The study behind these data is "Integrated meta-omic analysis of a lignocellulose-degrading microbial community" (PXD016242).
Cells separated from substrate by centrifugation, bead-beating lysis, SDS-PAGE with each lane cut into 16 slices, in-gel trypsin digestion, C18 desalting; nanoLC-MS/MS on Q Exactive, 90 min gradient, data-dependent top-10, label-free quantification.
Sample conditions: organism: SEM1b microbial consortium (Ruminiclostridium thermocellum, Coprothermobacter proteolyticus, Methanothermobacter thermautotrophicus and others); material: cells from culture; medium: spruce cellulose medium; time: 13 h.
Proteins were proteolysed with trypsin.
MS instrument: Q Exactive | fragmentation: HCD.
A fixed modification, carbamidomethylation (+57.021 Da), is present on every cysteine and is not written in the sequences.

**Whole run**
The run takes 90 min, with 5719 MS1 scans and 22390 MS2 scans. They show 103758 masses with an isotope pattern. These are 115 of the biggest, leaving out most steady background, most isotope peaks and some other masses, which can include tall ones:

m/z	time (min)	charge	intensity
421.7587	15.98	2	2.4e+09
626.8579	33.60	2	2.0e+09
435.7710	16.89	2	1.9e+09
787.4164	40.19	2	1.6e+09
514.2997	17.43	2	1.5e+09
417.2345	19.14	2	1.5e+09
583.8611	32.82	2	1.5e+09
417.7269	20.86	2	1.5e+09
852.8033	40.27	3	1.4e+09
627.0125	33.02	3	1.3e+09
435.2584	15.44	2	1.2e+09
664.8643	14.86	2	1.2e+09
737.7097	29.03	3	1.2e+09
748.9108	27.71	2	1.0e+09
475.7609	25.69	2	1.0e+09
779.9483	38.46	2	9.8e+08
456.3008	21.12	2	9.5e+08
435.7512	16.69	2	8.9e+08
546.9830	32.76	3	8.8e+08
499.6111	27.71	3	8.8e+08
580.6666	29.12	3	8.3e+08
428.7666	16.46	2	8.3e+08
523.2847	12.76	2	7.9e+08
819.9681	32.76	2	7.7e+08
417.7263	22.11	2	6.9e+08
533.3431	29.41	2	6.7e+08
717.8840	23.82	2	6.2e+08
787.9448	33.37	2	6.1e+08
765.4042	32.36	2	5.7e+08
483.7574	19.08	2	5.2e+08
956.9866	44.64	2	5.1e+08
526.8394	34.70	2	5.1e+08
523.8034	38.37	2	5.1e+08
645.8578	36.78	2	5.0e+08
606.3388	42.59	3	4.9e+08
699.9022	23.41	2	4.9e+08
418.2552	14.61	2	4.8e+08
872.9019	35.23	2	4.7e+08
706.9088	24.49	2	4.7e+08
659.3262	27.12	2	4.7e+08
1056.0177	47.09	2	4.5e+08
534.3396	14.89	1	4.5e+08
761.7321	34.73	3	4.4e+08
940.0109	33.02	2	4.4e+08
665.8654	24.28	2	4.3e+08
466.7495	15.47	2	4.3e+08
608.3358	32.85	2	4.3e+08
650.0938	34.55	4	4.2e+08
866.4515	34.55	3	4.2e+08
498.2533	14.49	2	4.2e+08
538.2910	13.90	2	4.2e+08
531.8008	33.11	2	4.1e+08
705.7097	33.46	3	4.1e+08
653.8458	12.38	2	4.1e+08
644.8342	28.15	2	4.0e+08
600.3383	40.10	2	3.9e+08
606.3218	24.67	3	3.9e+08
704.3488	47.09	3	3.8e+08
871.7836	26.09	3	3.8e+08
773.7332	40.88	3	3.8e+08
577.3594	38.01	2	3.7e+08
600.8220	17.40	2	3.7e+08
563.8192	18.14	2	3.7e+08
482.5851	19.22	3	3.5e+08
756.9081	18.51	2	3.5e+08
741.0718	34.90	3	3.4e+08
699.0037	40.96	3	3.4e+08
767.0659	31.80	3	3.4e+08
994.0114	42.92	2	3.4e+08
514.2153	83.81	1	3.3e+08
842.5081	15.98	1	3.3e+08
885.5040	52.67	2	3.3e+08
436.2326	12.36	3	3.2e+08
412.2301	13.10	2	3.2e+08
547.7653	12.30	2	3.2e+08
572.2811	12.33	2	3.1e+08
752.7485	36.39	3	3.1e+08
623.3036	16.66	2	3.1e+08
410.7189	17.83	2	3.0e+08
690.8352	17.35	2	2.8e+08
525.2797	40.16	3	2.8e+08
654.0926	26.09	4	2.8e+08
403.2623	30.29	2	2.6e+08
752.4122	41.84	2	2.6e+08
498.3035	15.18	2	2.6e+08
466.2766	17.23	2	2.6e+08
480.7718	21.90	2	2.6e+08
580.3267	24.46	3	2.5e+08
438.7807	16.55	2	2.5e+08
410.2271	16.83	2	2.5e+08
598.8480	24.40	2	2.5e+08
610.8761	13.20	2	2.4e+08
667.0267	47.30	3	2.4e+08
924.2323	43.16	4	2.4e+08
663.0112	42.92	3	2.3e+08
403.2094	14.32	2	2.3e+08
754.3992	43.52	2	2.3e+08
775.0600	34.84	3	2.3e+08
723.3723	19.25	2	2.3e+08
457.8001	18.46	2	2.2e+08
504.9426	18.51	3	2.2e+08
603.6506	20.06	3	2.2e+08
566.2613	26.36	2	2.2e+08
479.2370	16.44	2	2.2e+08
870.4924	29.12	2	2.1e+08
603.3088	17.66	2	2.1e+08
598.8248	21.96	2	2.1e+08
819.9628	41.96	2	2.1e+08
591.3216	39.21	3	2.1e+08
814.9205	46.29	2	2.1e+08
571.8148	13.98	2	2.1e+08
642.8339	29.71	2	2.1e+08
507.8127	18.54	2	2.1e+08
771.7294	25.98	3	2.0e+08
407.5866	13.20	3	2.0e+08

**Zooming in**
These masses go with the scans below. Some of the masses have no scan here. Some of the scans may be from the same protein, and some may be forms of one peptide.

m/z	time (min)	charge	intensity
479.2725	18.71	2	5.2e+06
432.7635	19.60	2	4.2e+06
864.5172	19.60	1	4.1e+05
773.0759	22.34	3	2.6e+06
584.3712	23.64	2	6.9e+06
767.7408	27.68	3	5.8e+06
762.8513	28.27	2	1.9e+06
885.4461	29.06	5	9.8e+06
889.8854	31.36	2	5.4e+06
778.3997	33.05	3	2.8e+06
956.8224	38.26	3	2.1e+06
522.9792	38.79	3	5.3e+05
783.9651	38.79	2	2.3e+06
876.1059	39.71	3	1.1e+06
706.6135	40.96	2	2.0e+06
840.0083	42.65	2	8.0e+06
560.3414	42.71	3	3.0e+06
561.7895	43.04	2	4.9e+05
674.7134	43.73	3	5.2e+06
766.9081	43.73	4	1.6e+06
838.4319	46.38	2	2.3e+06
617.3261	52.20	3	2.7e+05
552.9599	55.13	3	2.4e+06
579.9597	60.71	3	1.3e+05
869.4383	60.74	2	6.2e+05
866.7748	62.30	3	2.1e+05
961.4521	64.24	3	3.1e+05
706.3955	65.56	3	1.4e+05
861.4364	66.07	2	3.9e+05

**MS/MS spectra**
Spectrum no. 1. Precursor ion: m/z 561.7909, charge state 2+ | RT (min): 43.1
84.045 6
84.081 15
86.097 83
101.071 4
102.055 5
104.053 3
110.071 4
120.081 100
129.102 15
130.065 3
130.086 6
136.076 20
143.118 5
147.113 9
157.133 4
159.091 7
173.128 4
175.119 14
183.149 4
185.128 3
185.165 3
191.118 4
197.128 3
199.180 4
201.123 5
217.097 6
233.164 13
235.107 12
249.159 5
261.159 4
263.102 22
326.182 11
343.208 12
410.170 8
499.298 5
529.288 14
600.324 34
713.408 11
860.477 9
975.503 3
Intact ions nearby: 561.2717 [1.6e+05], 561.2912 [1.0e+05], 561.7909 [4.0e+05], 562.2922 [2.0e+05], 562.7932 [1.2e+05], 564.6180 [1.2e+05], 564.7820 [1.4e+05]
What it could be:
* FDFIAWPAR	0.99
From: Dockerin type 1 (Cthe_3132, A3DK48, Acetivibrio thermocellus)
Assignments: 86.097 is imm L/I, 120.081 is imm F, 157.133 is internal-IA-CO, 159.091 is imm W, 175.119 is y1, 185.128 is internal-IA, 233.164 is internal-FI-CO, 235.107 is a2, 261.159 is internal-FI, 263.102 is b2, 326.182 is y3-NH3, 343.208 is y3, 410.170 is b3, 529.288 is y4, 600.324 is y5, 713.408 is y6, 860.477 is y7, 975.503 is y8

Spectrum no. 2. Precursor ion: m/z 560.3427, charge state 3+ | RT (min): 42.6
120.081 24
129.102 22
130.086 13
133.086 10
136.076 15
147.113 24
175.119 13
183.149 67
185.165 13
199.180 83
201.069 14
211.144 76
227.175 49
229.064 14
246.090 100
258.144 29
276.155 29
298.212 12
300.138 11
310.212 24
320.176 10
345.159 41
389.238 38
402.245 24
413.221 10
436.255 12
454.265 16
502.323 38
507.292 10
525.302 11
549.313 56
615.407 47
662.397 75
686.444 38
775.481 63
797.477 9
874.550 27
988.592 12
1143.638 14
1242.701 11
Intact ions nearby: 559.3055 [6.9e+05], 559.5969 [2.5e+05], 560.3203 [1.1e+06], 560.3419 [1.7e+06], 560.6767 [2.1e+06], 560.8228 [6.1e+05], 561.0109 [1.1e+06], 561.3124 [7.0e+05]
What it could be:
* ILPLVGSANQALLLEK	0.99
From: Enoyl-(Acyl-carrier-protein) reductase II (COPRO5265_0249, B5Y770, Coprothermobacter proteolyticus)
Assignments: 129.102 is y1-H2O, 130.086 is y1-NH3, 147.113 is y1, 199.180 is a2, 227.175 is b2, 258.144 is y2-H2O, 276.155 is y2, 298.212 is internal-ALL, 310.212 is internal-PLV, 389.238 is y3, 454.265 is internal-PLVGS, 502.323 is y4, 525.302 is internal-PLVGSA, 615.407 is y5, 686.444 is y6, 797.477 is y7-NH3, 1143.638 is y11, 1242.701 is y12

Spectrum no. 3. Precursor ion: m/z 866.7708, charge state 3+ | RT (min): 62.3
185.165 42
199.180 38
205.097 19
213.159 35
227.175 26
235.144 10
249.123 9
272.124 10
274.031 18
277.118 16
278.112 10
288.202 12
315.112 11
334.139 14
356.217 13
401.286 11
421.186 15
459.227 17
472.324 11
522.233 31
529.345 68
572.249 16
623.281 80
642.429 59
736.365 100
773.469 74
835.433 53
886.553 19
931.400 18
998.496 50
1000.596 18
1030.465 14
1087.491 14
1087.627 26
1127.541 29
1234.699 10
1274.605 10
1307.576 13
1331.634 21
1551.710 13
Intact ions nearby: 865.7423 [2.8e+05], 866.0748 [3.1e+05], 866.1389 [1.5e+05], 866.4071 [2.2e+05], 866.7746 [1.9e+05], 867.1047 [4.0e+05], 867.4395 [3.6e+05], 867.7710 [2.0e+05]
What it could be:
* LIEAEYNGDEETFSNLMLGALIR	0.90
From: Enoyl-(Acyl-carrier-protein) reductase II (COPRO5265_0249, B5Y770, Coprothermobacter proteolyticus)
Assignments: 199.180 is a2, 227.175 is b2, 288.202 is y2, 356.217 is b3, 401.286 is y3, 472.324 is y4, 529.345 is y5, 642.429 is y6, 773.469 is y7, 886.553 is y8, 1000.596 is y9, 1087.627 is y10, 1234.699 is y11

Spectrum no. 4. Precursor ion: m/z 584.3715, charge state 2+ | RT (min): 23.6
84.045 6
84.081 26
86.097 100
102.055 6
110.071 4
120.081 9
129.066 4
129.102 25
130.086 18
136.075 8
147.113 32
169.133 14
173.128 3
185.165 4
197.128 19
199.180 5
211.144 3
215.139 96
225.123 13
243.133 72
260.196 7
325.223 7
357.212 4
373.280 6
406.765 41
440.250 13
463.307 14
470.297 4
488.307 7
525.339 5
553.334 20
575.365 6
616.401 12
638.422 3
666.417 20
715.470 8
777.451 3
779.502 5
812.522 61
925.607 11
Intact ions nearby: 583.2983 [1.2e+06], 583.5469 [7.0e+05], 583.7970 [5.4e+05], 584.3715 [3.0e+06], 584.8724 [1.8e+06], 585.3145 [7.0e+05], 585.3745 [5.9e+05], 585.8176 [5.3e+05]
What it could be:
* EILPVKDIIK	0.99
From: Enoyl-(Acyl-carrier-protein) reductase II (COPRO5265_0249, B5Y770, Coprothermobacter proteolyticus)
Assignments: 84.045 is imm E-H2O, 84.081 is imm K-NH3, 86.097 is imm L/I, 102.055 is a1, 129.102 is y1-H2O, 130.086 is y1-NH3, 147.113 is y1, 169.133 is internal-PV-CO, 197.128 is internal-PV, 211.144 is internal-LP, 215.139 is a2, 225.123 is b2-H2O, 243.133 is b2, 260.196 is y2, 325.223 is internal-PVK, 357.212 is internal-KDI, 373.280 is y3, 406.765 is y7^2, 440.250 is internal-PVKD, 463.307 is y8^2, 470.297 is y4-H2O, 488.307 is y4, 553.334 is internal-PVKDI, 575.365 is precursor-H2O^2, 616.401 is y5, 666.417 is internal-PVKDII, 715.470 is y6, 777.451 is b7-H2O, 812.522 is y7, 925.607 is y8

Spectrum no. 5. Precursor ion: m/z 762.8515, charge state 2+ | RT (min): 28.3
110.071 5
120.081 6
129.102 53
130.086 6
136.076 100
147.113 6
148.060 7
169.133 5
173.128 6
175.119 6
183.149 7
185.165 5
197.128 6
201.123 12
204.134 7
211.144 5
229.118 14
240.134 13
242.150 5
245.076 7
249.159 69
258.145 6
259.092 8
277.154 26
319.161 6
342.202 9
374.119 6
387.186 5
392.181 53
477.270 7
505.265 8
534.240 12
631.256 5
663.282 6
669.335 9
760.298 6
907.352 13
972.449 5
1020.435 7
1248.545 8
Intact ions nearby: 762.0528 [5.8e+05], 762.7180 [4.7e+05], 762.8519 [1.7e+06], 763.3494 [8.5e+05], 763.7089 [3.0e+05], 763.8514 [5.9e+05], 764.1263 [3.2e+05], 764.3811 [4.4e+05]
What it could be:
* YLDLIDEEKEEE	0.99
From: Small ribosomal subunit protein uS2 (rpsB, B5Y8I9, Coprothermobacter proteolyticus)
Assignments: 136.076 is imm Y, 148.060 is y1, 201.123 is internal-LD-CO, 229.118 is internal-LD, 240.134 is internal-EK-H2O, 245.076 is internal-DE, 249.159 is a2, 258.145 is internal-EK, 259.092 is y2-H2O, 277.154 is b2, 342.202 is internal-LDL, 374.119 is internal-DEE, 387.186 is internal-EEK, 392.181 is b3, 477.270 is a4, 505.265 is b4, 534.240 is y4, 663.282 is y5, 907.352 is y7, 1020.435 is y8, 1248.545 is y10

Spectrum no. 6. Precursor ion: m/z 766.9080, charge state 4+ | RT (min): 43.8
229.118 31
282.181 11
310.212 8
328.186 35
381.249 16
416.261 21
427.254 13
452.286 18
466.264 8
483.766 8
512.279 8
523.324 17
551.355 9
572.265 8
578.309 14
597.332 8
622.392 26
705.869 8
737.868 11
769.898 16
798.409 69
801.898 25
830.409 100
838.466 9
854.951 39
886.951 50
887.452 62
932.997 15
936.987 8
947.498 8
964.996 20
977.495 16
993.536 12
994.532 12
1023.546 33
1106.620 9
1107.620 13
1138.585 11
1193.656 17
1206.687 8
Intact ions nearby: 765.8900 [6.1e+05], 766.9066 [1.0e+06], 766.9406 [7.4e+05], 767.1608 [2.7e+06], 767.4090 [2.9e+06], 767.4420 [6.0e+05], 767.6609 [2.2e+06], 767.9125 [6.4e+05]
What it could be:
* APLVAAVSEAGGLGVLGGAAM(ox)TPEELRDQIR	0.98
From: Enoyl-(Acyl-carrier-protein) reductase II (COPRO5265_0249, B5Y770, Coprothermobacter proteolyticus)
Assignments: 282.181 is b3, 310.212 is internal-PLV, 381.249 is b4, 416.261 is y3, 452.286 is b5, 523.324 is b6, 551.355 is internal-PLVAAV, 578.309 is y9^2, 622.392 is b7, 705.869 is y12-CH4SO^2, 737.868 is y12^2, 769.898 is y14-CH4SO^2, 798.409 is y15-CH4SO^2, 801.898 is y14^2, 830.409 is y15^2, 838.466 is b9, 854.951 is y16-CH4SO^2, 886.951 is y16^2, 887.452 is y16^2+i, 932.997 is y18-CH4SO^2, 964.996 is y18^2, 1023.546 is b12, 1138.585 is y9-NH3, 1193.656 is b14
Probable co-eluting peptide: DIVVLNSAAALYVGK [z=2] - 229.118 is b2, 328.186 is b3, 427.254 is b4, 466.264 is y4, 993.536 is y10, 1106.620 is y11

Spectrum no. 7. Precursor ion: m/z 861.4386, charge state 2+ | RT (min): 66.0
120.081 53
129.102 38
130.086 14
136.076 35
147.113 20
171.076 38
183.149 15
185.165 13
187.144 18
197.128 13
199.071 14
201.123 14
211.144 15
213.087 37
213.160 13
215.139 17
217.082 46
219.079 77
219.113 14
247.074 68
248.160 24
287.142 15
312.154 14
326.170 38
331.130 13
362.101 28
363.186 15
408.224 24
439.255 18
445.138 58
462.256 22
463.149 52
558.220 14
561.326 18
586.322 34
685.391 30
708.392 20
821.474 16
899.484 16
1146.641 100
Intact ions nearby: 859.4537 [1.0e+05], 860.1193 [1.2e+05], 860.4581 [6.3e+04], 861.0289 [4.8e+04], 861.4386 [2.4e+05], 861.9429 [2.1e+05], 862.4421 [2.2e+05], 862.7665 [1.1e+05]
What it could be:
* DMDTLPDILFVVDTK	0.99
From: Small ribosomal subunit protein uS2 (rpsB, B5Y8I9, Coprothermobacter proteolyticus)
Assignments: 120.081 is imm F, 129.102 is y1-H2O, 130.086 is y1-NH3, 147.113 is y1, 183.149 is internal-LP-CO, 187.144 is internal-TL-CO, 197.128 is internal-TL-H2O, 199.071 is internal-DT-H2O, 211.144 is internal-LP, 213.087 is internal-PD, 215.139 is internal-TL, 217.082 is internal-DT, 219.079 is a2, 247.074 is b2, 248.160 is y2, 326.170 is internal-LPD, 362.101 is b3, 363.186 is y3, 439.255 is internal-LPDI, 445.138 is b4-H2O, 462.256 is y4, 463.149 is b4, 558.220 is b5-H2O, 561.326 is y5, 586.322 is internal-PDILF, 685.391 is internal-PDILFV, 708.392 is y6, 821.474 is y7, 1146.641 is y10

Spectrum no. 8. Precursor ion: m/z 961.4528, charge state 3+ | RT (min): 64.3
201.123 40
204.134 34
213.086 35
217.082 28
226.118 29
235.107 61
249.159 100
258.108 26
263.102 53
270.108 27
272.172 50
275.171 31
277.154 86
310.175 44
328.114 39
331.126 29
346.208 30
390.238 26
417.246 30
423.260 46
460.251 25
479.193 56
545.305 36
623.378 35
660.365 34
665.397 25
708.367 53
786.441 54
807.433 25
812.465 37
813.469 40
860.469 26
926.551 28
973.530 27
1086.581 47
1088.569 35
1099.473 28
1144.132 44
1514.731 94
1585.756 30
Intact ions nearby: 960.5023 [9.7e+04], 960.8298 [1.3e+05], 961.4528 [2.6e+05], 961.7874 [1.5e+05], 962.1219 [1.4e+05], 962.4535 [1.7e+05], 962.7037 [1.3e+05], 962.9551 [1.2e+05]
What it could be:
* VFNM(ox)GVGFCAVVAPDDVDEALSILGDR	0.90
From: Phosphoribosylformylglycinamidine cyclo-ligase (purM, O27272, Methanothermobacter thermautotrophicus)
Assignments: 460.251 is y4, 660.365 is y6, 973.530 is y9, 1088.569 is y10, 1099.473 is b10, 1514.731 is y14, 1585.756 is y15

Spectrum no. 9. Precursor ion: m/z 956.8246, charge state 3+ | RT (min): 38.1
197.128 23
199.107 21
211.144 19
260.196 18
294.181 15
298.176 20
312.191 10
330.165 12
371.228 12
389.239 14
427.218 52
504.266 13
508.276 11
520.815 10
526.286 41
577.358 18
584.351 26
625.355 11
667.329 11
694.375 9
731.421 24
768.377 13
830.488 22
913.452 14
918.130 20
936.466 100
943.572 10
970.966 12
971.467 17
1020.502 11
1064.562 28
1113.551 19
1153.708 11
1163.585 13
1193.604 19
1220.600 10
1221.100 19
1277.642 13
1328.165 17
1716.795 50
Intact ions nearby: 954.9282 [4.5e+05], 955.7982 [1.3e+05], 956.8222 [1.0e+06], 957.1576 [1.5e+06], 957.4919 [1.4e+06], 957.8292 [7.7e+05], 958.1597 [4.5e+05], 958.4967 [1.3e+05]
What it could be: no confident match

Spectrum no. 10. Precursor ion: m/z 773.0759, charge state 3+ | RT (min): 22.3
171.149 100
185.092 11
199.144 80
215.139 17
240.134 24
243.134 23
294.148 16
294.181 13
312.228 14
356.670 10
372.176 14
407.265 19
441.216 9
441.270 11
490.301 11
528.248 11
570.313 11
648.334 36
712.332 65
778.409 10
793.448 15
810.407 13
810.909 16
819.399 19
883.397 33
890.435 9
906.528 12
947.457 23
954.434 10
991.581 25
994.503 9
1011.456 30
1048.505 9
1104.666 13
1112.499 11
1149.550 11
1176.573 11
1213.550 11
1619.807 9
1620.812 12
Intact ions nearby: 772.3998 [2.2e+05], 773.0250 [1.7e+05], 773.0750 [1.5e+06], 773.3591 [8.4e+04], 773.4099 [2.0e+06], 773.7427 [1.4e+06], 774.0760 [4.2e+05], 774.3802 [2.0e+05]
What it could be:
* VVLEEKPPVITTGAGNPSSFM(ox)K	0.99
From: Enoyl-(Acyl-carrier-protein) reductase II (COPRO5265_0249, B5Y770, Coprothermobacter proteolyticus)
Assignments: 171.149 is a2, 185.092 is internal-PS, 199.144 is b2, 215.139 is internal-IT, 243.134 is internal-LE, 294.148 is y2, 294.181 is internal-PPV, 312.228 is b3, 356.670 is y6^2, 372.176 is internal-LEE, 407.265 is internal-PPVI, 441.216 is y3, 441.270 is b4, 528.248 is y4, 570.313 is b5, 648.334 is y6-CH4SO, 712.332 is y6, 778.409 is y16-CH4SO^2, 810.407 is y16^2, 810.909 is y16^2+i, 819.399 is y8-CH4SO, 883.397 is y8, 890.435 is y9-CH4SO, 947.457 is y10-CH4SO, 954.434 is y9, 991.581 is b9, 1011.456 is y10, 1048.505 is y11-CH4SO, 1104.666 is b10, 1112.499 is y11, 1149.550 is y12-CH4SO, 1213.550 is y12, 1619.807 is y16, 1620.812 is y16+i

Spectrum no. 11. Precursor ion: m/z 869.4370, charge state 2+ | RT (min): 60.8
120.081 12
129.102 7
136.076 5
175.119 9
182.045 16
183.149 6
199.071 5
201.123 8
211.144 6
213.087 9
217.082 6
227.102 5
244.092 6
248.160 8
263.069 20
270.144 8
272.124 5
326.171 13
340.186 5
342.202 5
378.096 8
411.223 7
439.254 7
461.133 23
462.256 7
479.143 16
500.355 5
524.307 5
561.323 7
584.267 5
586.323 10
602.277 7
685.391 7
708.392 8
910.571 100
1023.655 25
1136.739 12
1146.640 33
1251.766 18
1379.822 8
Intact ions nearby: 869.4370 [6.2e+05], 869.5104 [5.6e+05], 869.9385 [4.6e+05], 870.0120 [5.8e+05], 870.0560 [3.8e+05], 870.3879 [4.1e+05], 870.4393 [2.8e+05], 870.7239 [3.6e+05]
Relative to scan 7, the neutral mass is about 16.00 Da heavier. The peaks in common include that scan's y2, y4, y5, y6 and y10. Shifted by that mass: that scan's b2 to 263.069, b3 to 378.096, b4 to 479.143.
What it could be:
* DM(ox)DTLPDILFVVDTK	0.99
From: Small ribosomal subunit protein uS2 (rpsB, B5Y8I9, Coprothermobacter proteolyticus)
Assignments: 120.081 is imm F, 129.102 is y1-H2O, 199.071 is b2-CH4SO, 248.160 is y2, 263.069 is b2, 326.171 is internal-LPD, 342.202 is internal-DIL, 378.096 is b3, 439.254 is internal-LPDI, 461.133 is b4-H2O, 462.256 is y4, 479.143 is b4, 561.323 is y5, 586.323 is internal-PDILF, 685.391 is internal-PDILFV, 708.392 is y6, 1146.640 is y10

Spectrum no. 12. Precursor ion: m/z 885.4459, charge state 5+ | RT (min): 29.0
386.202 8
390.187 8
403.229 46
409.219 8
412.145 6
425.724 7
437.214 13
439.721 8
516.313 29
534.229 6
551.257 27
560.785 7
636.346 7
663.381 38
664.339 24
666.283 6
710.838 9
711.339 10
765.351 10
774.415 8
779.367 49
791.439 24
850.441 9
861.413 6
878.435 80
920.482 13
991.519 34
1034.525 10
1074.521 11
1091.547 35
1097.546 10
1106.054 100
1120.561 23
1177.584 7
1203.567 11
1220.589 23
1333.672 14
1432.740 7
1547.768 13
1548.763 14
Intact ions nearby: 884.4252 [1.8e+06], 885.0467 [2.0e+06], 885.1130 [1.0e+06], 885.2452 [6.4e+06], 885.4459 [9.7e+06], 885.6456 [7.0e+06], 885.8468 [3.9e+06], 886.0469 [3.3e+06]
What it could be: unassigned

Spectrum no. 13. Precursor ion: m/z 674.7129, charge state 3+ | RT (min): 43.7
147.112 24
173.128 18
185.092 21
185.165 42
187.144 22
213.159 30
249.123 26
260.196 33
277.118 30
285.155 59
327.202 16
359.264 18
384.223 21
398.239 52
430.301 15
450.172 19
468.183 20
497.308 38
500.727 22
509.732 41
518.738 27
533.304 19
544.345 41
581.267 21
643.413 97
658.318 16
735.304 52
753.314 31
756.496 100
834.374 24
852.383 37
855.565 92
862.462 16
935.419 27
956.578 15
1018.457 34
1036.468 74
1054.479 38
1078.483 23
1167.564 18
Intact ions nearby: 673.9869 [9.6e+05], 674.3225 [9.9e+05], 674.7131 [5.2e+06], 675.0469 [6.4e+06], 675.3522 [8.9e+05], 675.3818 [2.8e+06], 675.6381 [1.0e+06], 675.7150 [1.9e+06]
What it could be:
* ESGGHIGDVTTIVLVNAVLK	0.99
From: Enoyl-(Acyl-carrier-protein) reductase II (COPRO5265_0249, B5Y770, Coprothermobacter proteolyticus)
Assignments: 147.112 is y1, 185.165 is internal-IV-CO, 213.159 is internal-IV, 260.196 is y2, 285.155 is internal-VNA, 327.202 is internal-LVN, 359.264 is y3, 384.223 is internal-VNAV, 398.239 is internal-LVNA, 430.301 is y4, 450.172 is b5-H2O, 468.183 is b5, 518.738 is b11-H2O^2, 544.345 is y5, 581.267 is b6, 643.413 is y6, 735.304 is b8-H2O, 753.314 is b8, 756.496 is y7, 834.374 is b9-H2O, 852.383 is b9, 855.565 is y8, 935.419 is b10-H2O, 1036.468 is b11-H2O, 1054.479 is b11, 1167.564 is b12

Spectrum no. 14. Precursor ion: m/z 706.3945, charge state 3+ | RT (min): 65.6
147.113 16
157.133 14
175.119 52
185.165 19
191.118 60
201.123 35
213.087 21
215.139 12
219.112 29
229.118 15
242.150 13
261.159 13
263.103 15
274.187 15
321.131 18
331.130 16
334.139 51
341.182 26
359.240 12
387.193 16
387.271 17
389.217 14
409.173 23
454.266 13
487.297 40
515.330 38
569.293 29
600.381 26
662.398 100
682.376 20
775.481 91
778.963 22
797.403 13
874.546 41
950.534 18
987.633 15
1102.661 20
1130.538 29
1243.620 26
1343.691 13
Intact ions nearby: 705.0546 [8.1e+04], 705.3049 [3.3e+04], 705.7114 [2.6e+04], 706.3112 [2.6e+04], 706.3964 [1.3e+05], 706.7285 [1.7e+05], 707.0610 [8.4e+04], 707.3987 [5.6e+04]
What it could be:
* AFDIDPDKLDIVIFQLVR	0.99
From: Arginine--tRNA ligase (argS, A3DGS4, Acetivibrio thermocellus)
Assignments: 175.119 is y1, 191.118 is a2, 201.123 is internal-DI-CO, 213.087 is internal-DP, 219.112 is b2, 229.118 is internal-DI, 242.150 is internal-QL, 261.159 is internal-IF, 263.103 is internal-FD, 274.187 is y2, 334.139 is b3, 341.182 is internal-PDK, 387.271 is y3, 389.217 is internal-IFQ, 454.266 is internal-PDKL, 515.330 is y4, 569.293 is internal-PDKLD, 662.398 is y5, 682.376 is internal-PDKLDI, 775.481 is y6, 874.546 is y7, 987.633 is y8, 1102.661 is y9, 1130.538 is b10, 1243.620 is b11

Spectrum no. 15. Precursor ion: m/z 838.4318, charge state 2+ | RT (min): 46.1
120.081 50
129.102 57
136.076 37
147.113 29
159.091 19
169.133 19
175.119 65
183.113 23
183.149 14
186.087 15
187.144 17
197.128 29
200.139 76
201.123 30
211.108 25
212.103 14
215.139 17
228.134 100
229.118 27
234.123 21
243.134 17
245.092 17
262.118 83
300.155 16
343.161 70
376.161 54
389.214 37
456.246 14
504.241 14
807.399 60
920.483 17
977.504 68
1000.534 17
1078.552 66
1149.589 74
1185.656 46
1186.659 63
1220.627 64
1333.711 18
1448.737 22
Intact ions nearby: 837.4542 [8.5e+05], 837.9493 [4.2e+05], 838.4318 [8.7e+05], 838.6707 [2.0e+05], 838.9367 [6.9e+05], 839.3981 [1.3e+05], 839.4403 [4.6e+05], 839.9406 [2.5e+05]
What it could be:
* NLDLAATGIGFVDVDR	0.90
From: Phosphoribosylformylglycinamidine cyclo-ligase (purM, O27272, Methanothermobacter thermautotrophicus)
Assignments: 120.081 is imm F, 175.119 is y1, 200.139 is a2, 201.123 is internal-LD-CO, 211.108 is b2-NH3, 228.134 is b2, 229.118 is internal-LD, 300.155 is internal-DLA, 343.161 is b3, 389.214 is y3, 456.246 is b4, 504.241 is y4, 807.399 is y7, 920.483 is y8, 977.504 is y9, 1078.552 is y10, 1149.589 is y11, 1220.627 is y12, 1333.711 is y13, 1448.737 is y14

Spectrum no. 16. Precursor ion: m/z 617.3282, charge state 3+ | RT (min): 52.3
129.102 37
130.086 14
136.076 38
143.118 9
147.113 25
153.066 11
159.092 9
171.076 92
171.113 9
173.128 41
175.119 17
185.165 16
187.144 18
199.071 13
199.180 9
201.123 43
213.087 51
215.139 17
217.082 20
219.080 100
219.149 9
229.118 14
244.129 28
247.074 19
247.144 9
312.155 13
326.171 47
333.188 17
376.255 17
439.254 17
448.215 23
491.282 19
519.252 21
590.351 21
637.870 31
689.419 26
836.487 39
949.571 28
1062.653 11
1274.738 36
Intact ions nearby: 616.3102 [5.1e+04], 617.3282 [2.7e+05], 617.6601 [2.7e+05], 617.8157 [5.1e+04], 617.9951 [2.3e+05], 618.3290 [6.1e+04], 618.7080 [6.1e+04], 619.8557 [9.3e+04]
Relative to scan 7, the neutral mass is about 128.10 Da heavier. Shared peaks include that scan's b2 and y1. Shifted by that mass: that scan's y2 to 376.255 (y3 here), y3 to 491.282 (y4 here), y4 to 590.351 (y5 here), y5 to 689.419 (y6 here), y6 to 836.487 (y7 here).
What it could be:
* DMDTLPDILFVVDTKK	0.99
From: Small ribosomal subunit protein uS2 (rpsB, B5Y8I9, Coprothermobacter proteolyticus)
Assignments: 129.102 is y1-H2O, 130.086 is y1-NH3, 147.113 is y1, 219.080 is a2, 247.074 is b2, 326.171 is internal-LPD, 376.255 is y3, 439.254 is internal-LPDI, 491.282 is y4, 590.351 is y5, 637.870 is y11^2, 689.419 is y6, 836.487 is y7, 949.571 is y8, 1062.653 is y9, 1274.738 is y11

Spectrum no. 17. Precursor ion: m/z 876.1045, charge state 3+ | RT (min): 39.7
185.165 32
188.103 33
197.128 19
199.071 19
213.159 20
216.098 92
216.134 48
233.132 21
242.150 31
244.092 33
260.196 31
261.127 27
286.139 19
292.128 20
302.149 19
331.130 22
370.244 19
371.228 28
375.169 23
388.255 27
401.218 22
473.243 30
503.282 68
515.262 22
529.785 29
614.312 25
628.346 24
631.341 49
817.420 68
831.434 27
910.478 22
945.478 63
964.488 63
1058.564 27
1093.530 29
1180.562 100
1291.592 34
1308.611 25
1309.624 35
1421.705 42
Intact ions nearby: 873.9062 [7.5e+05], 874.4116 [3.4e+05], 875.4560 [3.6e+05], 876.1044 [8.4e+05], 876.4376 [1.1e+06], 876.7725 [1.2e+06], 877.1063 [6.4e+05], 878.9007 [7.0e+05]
What it could be:
* NTSKPFGVNLM(ox)LQSEFWQDQIK	0.99
From: Enoyl-(Acyl-carrier-protein) reductase II (COPRO5265_0249, B5Y770, Coprothermobacter proteolyticus)
Assignments: 188.103 is a2, 199.071 is b2-NH3, 216.098 is b2, 216.134 is internal-SK, 233.132 is internal-LM(ox)-CO, 242.150 is internal-LQ, 244.092 is internal-QD, 260.196 is y2, 261.127 is internal-LM(ox), 302.149 is internal-PFG, 370.244 is y3-H2O, 371.228 is y3-NH3, 375.169 is internal-NLM(ox), 388.255 is y3, 401.218 is internal-PFGV, 473.243 is b9^2, 503.282 is y4, 515.262 is internal-PFGVN, 529.785 is b10^2, 614.312 is y5-NH3, 628.346 is internal-PFGVNL, 631.341 is y5, 817.420 is y6, 831.434 is b8, 945.478 is b9, 964.488 is y7, 1058.564 is b10, 1093.530 is y8, 1180.562 is y9, 1291.592 is y10-NH3, 1308.611 is y10, 1309.624 is y10+i, 1421.705 is y11

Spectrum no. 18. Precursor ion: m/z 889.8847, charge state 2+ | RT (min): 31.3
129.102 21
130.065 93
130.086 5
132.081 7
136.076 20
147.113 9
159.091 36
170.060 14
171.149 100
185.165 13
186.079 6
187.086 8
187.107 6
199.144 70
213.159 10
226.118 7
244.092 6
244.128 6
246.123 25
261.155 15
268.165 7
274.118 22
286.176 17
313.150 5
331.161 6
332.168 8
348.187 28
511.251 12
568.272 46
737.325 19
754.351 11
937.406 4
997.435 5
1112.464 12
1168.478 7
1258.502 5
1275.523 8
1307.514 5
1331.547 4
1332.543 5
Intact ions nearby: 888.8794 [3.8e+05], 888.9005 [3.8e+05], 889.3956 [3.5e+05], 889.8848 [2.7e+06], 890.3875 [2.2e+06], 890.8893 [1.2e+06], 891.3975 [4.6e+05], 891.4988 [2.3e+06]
What it could be: unknown

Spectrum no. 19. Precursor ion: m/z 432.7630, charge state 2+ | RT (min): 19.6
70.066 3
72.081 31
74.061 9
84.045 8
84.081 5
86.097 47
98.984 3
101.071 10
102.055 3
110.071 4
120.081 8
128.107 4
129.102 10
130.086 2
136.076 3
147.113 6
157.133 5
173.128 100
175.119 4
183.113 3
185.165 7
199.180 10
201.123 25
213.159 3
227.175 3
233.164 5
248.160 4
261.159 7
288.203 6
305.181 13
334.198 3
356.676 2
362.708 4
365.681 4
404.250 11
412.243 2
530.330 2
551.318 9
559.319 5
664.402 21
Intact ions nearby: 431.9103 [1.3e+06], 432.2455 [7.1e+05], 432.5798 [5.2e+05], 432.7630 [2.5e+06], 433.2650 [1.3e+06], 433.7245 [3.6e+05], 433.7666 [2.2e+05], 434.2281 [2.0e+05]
What it could be:
* TVLFVGTK	0.99
From: Small ribosomal subunit protein uS2 (rpsB, B5Y8I9, Coprothermobacter proteolyticus)
Assignments: 72.081 is imm V, 74.061 is a1, 84.081 is imm K-NH3, 86.097 is imm L/I, 120.081 is imm F, 129.102 is y1-H2O, 130.086 is y1-NH3, 147.113 is y1, 173.128 is a2, 183.113 is b2-H2O, 185.165 is internal-VL-CO, 201.123 is b2, 213.159 is internal-VL, 233.164 is internal-LF-CO, 248.160 is y2, 261.159 is internal-LF, 305.181 is y3, 404.250 is y4, 551.318 is y5, 664.402 is y6

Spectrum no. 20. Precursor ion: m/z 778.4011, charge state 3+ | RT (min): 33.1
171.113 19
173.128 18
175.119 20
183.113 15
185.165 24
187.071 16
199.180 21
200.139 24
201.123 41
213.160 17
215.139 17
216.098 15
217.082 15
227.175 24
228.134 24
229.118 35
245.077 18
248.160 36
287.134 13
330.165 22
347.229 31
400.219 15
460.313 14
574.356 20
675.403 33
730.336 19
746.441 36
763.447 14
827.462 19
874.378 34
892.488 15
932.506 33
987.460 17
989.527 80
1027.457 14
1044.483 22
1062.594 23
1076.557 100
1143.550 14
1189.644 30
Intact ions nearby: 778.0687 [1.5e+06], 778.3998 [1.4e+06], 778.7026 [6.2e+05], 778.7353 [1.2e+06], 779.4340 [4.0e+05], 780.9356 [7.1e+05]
What it could be: unidentified

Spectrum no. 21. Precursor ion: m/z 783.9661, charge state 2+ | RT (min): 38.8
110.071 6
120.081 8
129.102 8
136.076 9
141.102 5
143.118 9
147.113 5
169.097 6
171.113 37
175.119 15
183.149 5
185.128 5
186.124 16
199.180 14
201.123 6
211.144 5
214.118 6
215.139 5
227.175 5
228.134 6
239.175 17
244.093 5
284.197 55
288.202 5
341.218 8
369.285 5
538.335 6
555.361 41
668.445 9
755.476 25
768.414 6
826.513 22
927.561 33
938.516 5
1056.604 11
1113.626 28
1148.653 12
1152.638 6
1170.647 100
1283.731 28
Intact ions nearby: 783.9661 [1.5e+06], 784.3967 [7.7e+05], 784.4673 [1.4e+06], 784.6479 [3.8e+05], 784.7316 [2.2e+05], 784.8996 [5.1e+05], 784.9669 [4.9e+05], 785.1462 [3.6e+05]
What it could be:
* VAIIGGETASLPGIIR	0.99
From: Phosphoribosylformylglycinamidine cyclo-ligase (purM, O27272, Methanothermobacter thermautotrophicus)
Assignments: 143.118 is a2, 171.113 is b2, 175.119 is y1, 183.149 is internal-LP-CO, 185.128 is internal-AI, 199.180 is internal-II-CO, 201.123 is internal-SL, 211.144 is internal-LP, 227.175 is internal-II, 228.134 is internal-IGG, 244.093 is internal-GGE, 284.197 is b3, 288.202 is y2, 341.218 is internal-IIGG, 538.335 is y5-NH3, 555.361 is y5, 668.445 is y6, 755.476 is y7, 826.513 is y8, 927.561 is y9, 1056.604 is y10, 1113.626 is y11, 1152.638 is y12-H2O, 1170.647 is y12, 1283.731 is y13

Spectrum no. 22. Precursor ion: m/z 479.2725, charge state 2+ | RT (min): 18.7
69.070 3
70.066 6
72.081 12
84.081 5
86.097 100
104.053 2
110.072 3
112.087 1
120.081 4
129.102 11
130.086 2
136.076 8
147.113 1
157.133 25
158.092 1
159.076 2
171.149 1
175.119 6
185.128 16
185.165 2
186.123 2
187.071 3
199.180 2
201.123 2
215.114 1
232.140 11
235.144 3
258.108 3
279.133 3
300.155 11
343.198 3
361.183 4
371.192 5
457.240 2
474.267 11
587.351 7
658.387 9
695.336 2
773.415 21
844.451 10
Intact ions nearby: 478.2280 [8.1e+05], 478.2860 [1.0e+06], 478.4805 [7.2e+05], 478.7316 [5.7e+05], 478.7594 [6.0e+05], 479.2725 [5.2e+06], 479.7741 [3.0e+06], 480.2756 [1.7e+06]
What it could be:
* IADAILEGR	0.99
From: Small ribosomal subunit protein uS2 (rpsB, B5Y8I9, Coprothermobacter proteolyticus)
Assignments: 86.097 is imm L/I, 112.087 is imm R-NH3, 157.133 is a2, 158.092 is y1-NH3, 159.076 is internal-AD-CO, 175.119 is y1, 185.128 is b2, 187.071 is internal-AD, 215.114 is y2-NH3, 232.140 is y2, 258.108 is internal-ADA, 300.155 is b3, 343.198 is a4, 361.183 is y3, 371.192 is b4, 457.240 is y4-NH3, 474.267 is y4, 587.351 is y5, 658.387 is y6, 773.415 is y7, 844.451 is y8

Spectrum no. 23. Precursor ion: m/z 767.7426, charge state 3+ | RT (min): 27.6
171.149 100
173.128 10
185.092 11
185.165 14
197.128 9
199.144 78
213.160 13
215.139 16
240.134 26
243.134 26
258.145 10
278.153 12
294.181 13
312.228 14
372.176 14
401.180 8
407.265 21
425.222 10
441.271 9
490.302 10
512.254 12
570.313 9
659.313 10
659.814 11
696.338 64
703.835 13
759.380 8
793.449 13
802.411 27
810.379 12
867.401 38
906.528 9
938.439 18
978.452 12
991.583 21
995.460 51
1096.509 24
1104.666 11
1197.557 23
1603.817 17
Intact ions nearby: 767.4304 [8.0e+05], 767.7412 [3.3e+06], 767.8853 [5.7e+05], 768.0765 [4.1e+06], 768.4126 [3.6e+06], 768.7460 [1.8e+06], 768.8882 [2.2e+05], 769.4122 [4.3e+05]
Relative to scan 10, the neutral mass is about 16.00 Da lighter. Recurring here: that scan's b2, b3, b4, b5, b9 and b10. Shifted by that mass: that scan's y2 to 278.153, y3 to 425.222, y4 to 512.254, y6 to 696.338, y8 to 867.401.
What it could be:
* VVLEEKPPVITTGAGNPSSFMK	0.99
From: Enoyl-(Acyl-carrier-protein) reductase II (COPRO5265_0249, B5Y770, Coprothermobacter proteolyticus)
Assignments: 171.149 is a2, 185.092 is internal-PS, 185.165 is internal-VL-CO, 197.128 is internal-PV, 199.144 is b2, 213.160 is internal-VL, 215.139 is internal-IT, 240.134 is internal-EK-H2O, 243.134 is internal-LE, 258.145 is internal-EK, 278.153 is y2, 294.181 is internal-PPV, 312.228 is b3, 372.176 is internal-LEE, 407.265 is internal-PPVI, 425.222 is y3, 441.271 is b4, 512.254 is y4, 570.313 is b5, 696.338 is y6, 802.411 is y16^2, 810.379 is y7, 867.401 is y8, 938.439 is y9, 991.583 is b9, 995.460 is y10, 1096.509 is y11, 1104.666 is b10, 1197.557 is y12, 1603.817 is y16

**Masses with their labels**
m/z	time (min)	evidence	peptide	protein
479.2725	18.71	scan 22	IADAILEGR	rpsB
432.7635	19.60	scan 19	TVLFVGTK	rpsB
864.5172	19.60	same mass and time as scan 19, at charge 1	TVLFVGTK	rpsB
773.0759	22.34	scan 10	VVLEEKPPVITTGAGNPSSFM(ox)K	Enoyl-(Acyl-carrier-protein) reductase II (B5Y770)
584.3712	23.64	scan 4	EILPVKDIIK	Enoyl-(Acyl-carrier-protein) reductase II (B5Y770)
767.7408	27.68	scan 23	VVLEEKPPVITTGAGNPSSFMK	Enoyl-(Acyl-carrier-protein) reductase II (B5Y770)
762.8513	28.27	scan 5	YLDLIDEEKEEE	rpsB
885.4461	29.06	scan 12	no label	-
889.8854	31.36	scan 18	no label	-
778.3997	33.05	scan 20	no label	-
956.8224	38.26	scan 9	no label	-
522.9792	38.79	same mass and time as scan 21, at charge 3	VAIIGGETASLPGIIR	purM
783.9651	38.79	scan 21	VAIIGGETASLPGIIR	purM
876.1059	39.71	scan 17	NTSKPFGVNLM(ox)LQSEFWQDQIK	Enoyl-(Acyl-carrier-protein) reductase II (B5Y770)
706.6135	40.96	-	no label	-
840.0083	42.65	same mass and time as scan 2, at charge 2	ILPLVGSANQALLLEK	Enoyl-(Acyl-carrier-protein) reductase II (B5Y770)
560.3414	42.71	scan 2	ILPLVGSANQALLLEK	Enoyl-(Acyl-carrier-protein) reductase II (B5Y770)
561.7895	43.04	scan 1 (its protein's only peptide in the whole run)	FDFIAWPAR	Dockerin type 1 (A3DK48) (rests on one peptide)
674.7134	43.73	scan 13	ESGGHIGDVTTIVLVNAVLK	Enoyl-(Acyl-carrier-protein) reductase II (B5Y770)
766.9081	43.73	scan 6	APLVAAVSEAGGLGVLGGAAM(ox)TPEELRDQIR	Enoyl-(Acyl-carrier-protein) reductase II (B5Y770)
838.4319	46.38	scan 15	NLDLAATGIGFVDVDR	purM
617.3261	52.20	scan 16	DMDTLPDILFVVDTKK	rpsB
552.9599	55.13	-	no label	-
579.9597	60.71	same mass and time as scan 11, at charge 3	DM(ox)DTLPDILFVVDTK	rpsB
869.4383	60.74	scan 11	DM(ox)DTLPDILFVVDTK	rpsB
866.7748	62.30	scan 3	LIEAEYNGDEETFSNLMLGALIR	Enoyl-(Acyl-carrier-protein) reductase II (B5Y770)
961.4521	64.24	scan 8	VFNM(ox)GVGFCAVVAPDDVDEALSILGDR	purM
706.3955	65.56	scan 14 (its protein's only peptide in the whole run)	AFDIDPDKLDIVIFQLVR	argS (rests on one peptide)
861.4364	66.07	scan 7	DMDTLPDILFVVDTK	rpsB

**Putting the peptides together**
- Scans 2, 3, 4, 6, 10, 13, 17 and 23: 7 peptides of Enoyl-(Acyl-carrier-protein) reductase II (COPRO5265_0249, B5Y770, Coprothermobacter proteolyticus). These scans cover residues 25-55, 60-103, 112-127, 139-158, 240-262 and 284-293 of its 297 residues.
- Scans 5, 7, 11, 16, 19 and 22: 5 peptides of Small ribosomal subunit protein uS2 (rpsB, B5Y8I9, Coprothermobacter proteolyticus). These scans cover residues 66-73, 153-168, 217-225 and 257-268 of its 268 residues.
- Scans 8, 15 and 21: 3 peptides of Phosphoribosylformylglycinamidine cyclo-ligase (purM, O27272, Methanothermobacter thermautotrophicus). These scans cover residues 127-158 and 286-312 of its 338 residues.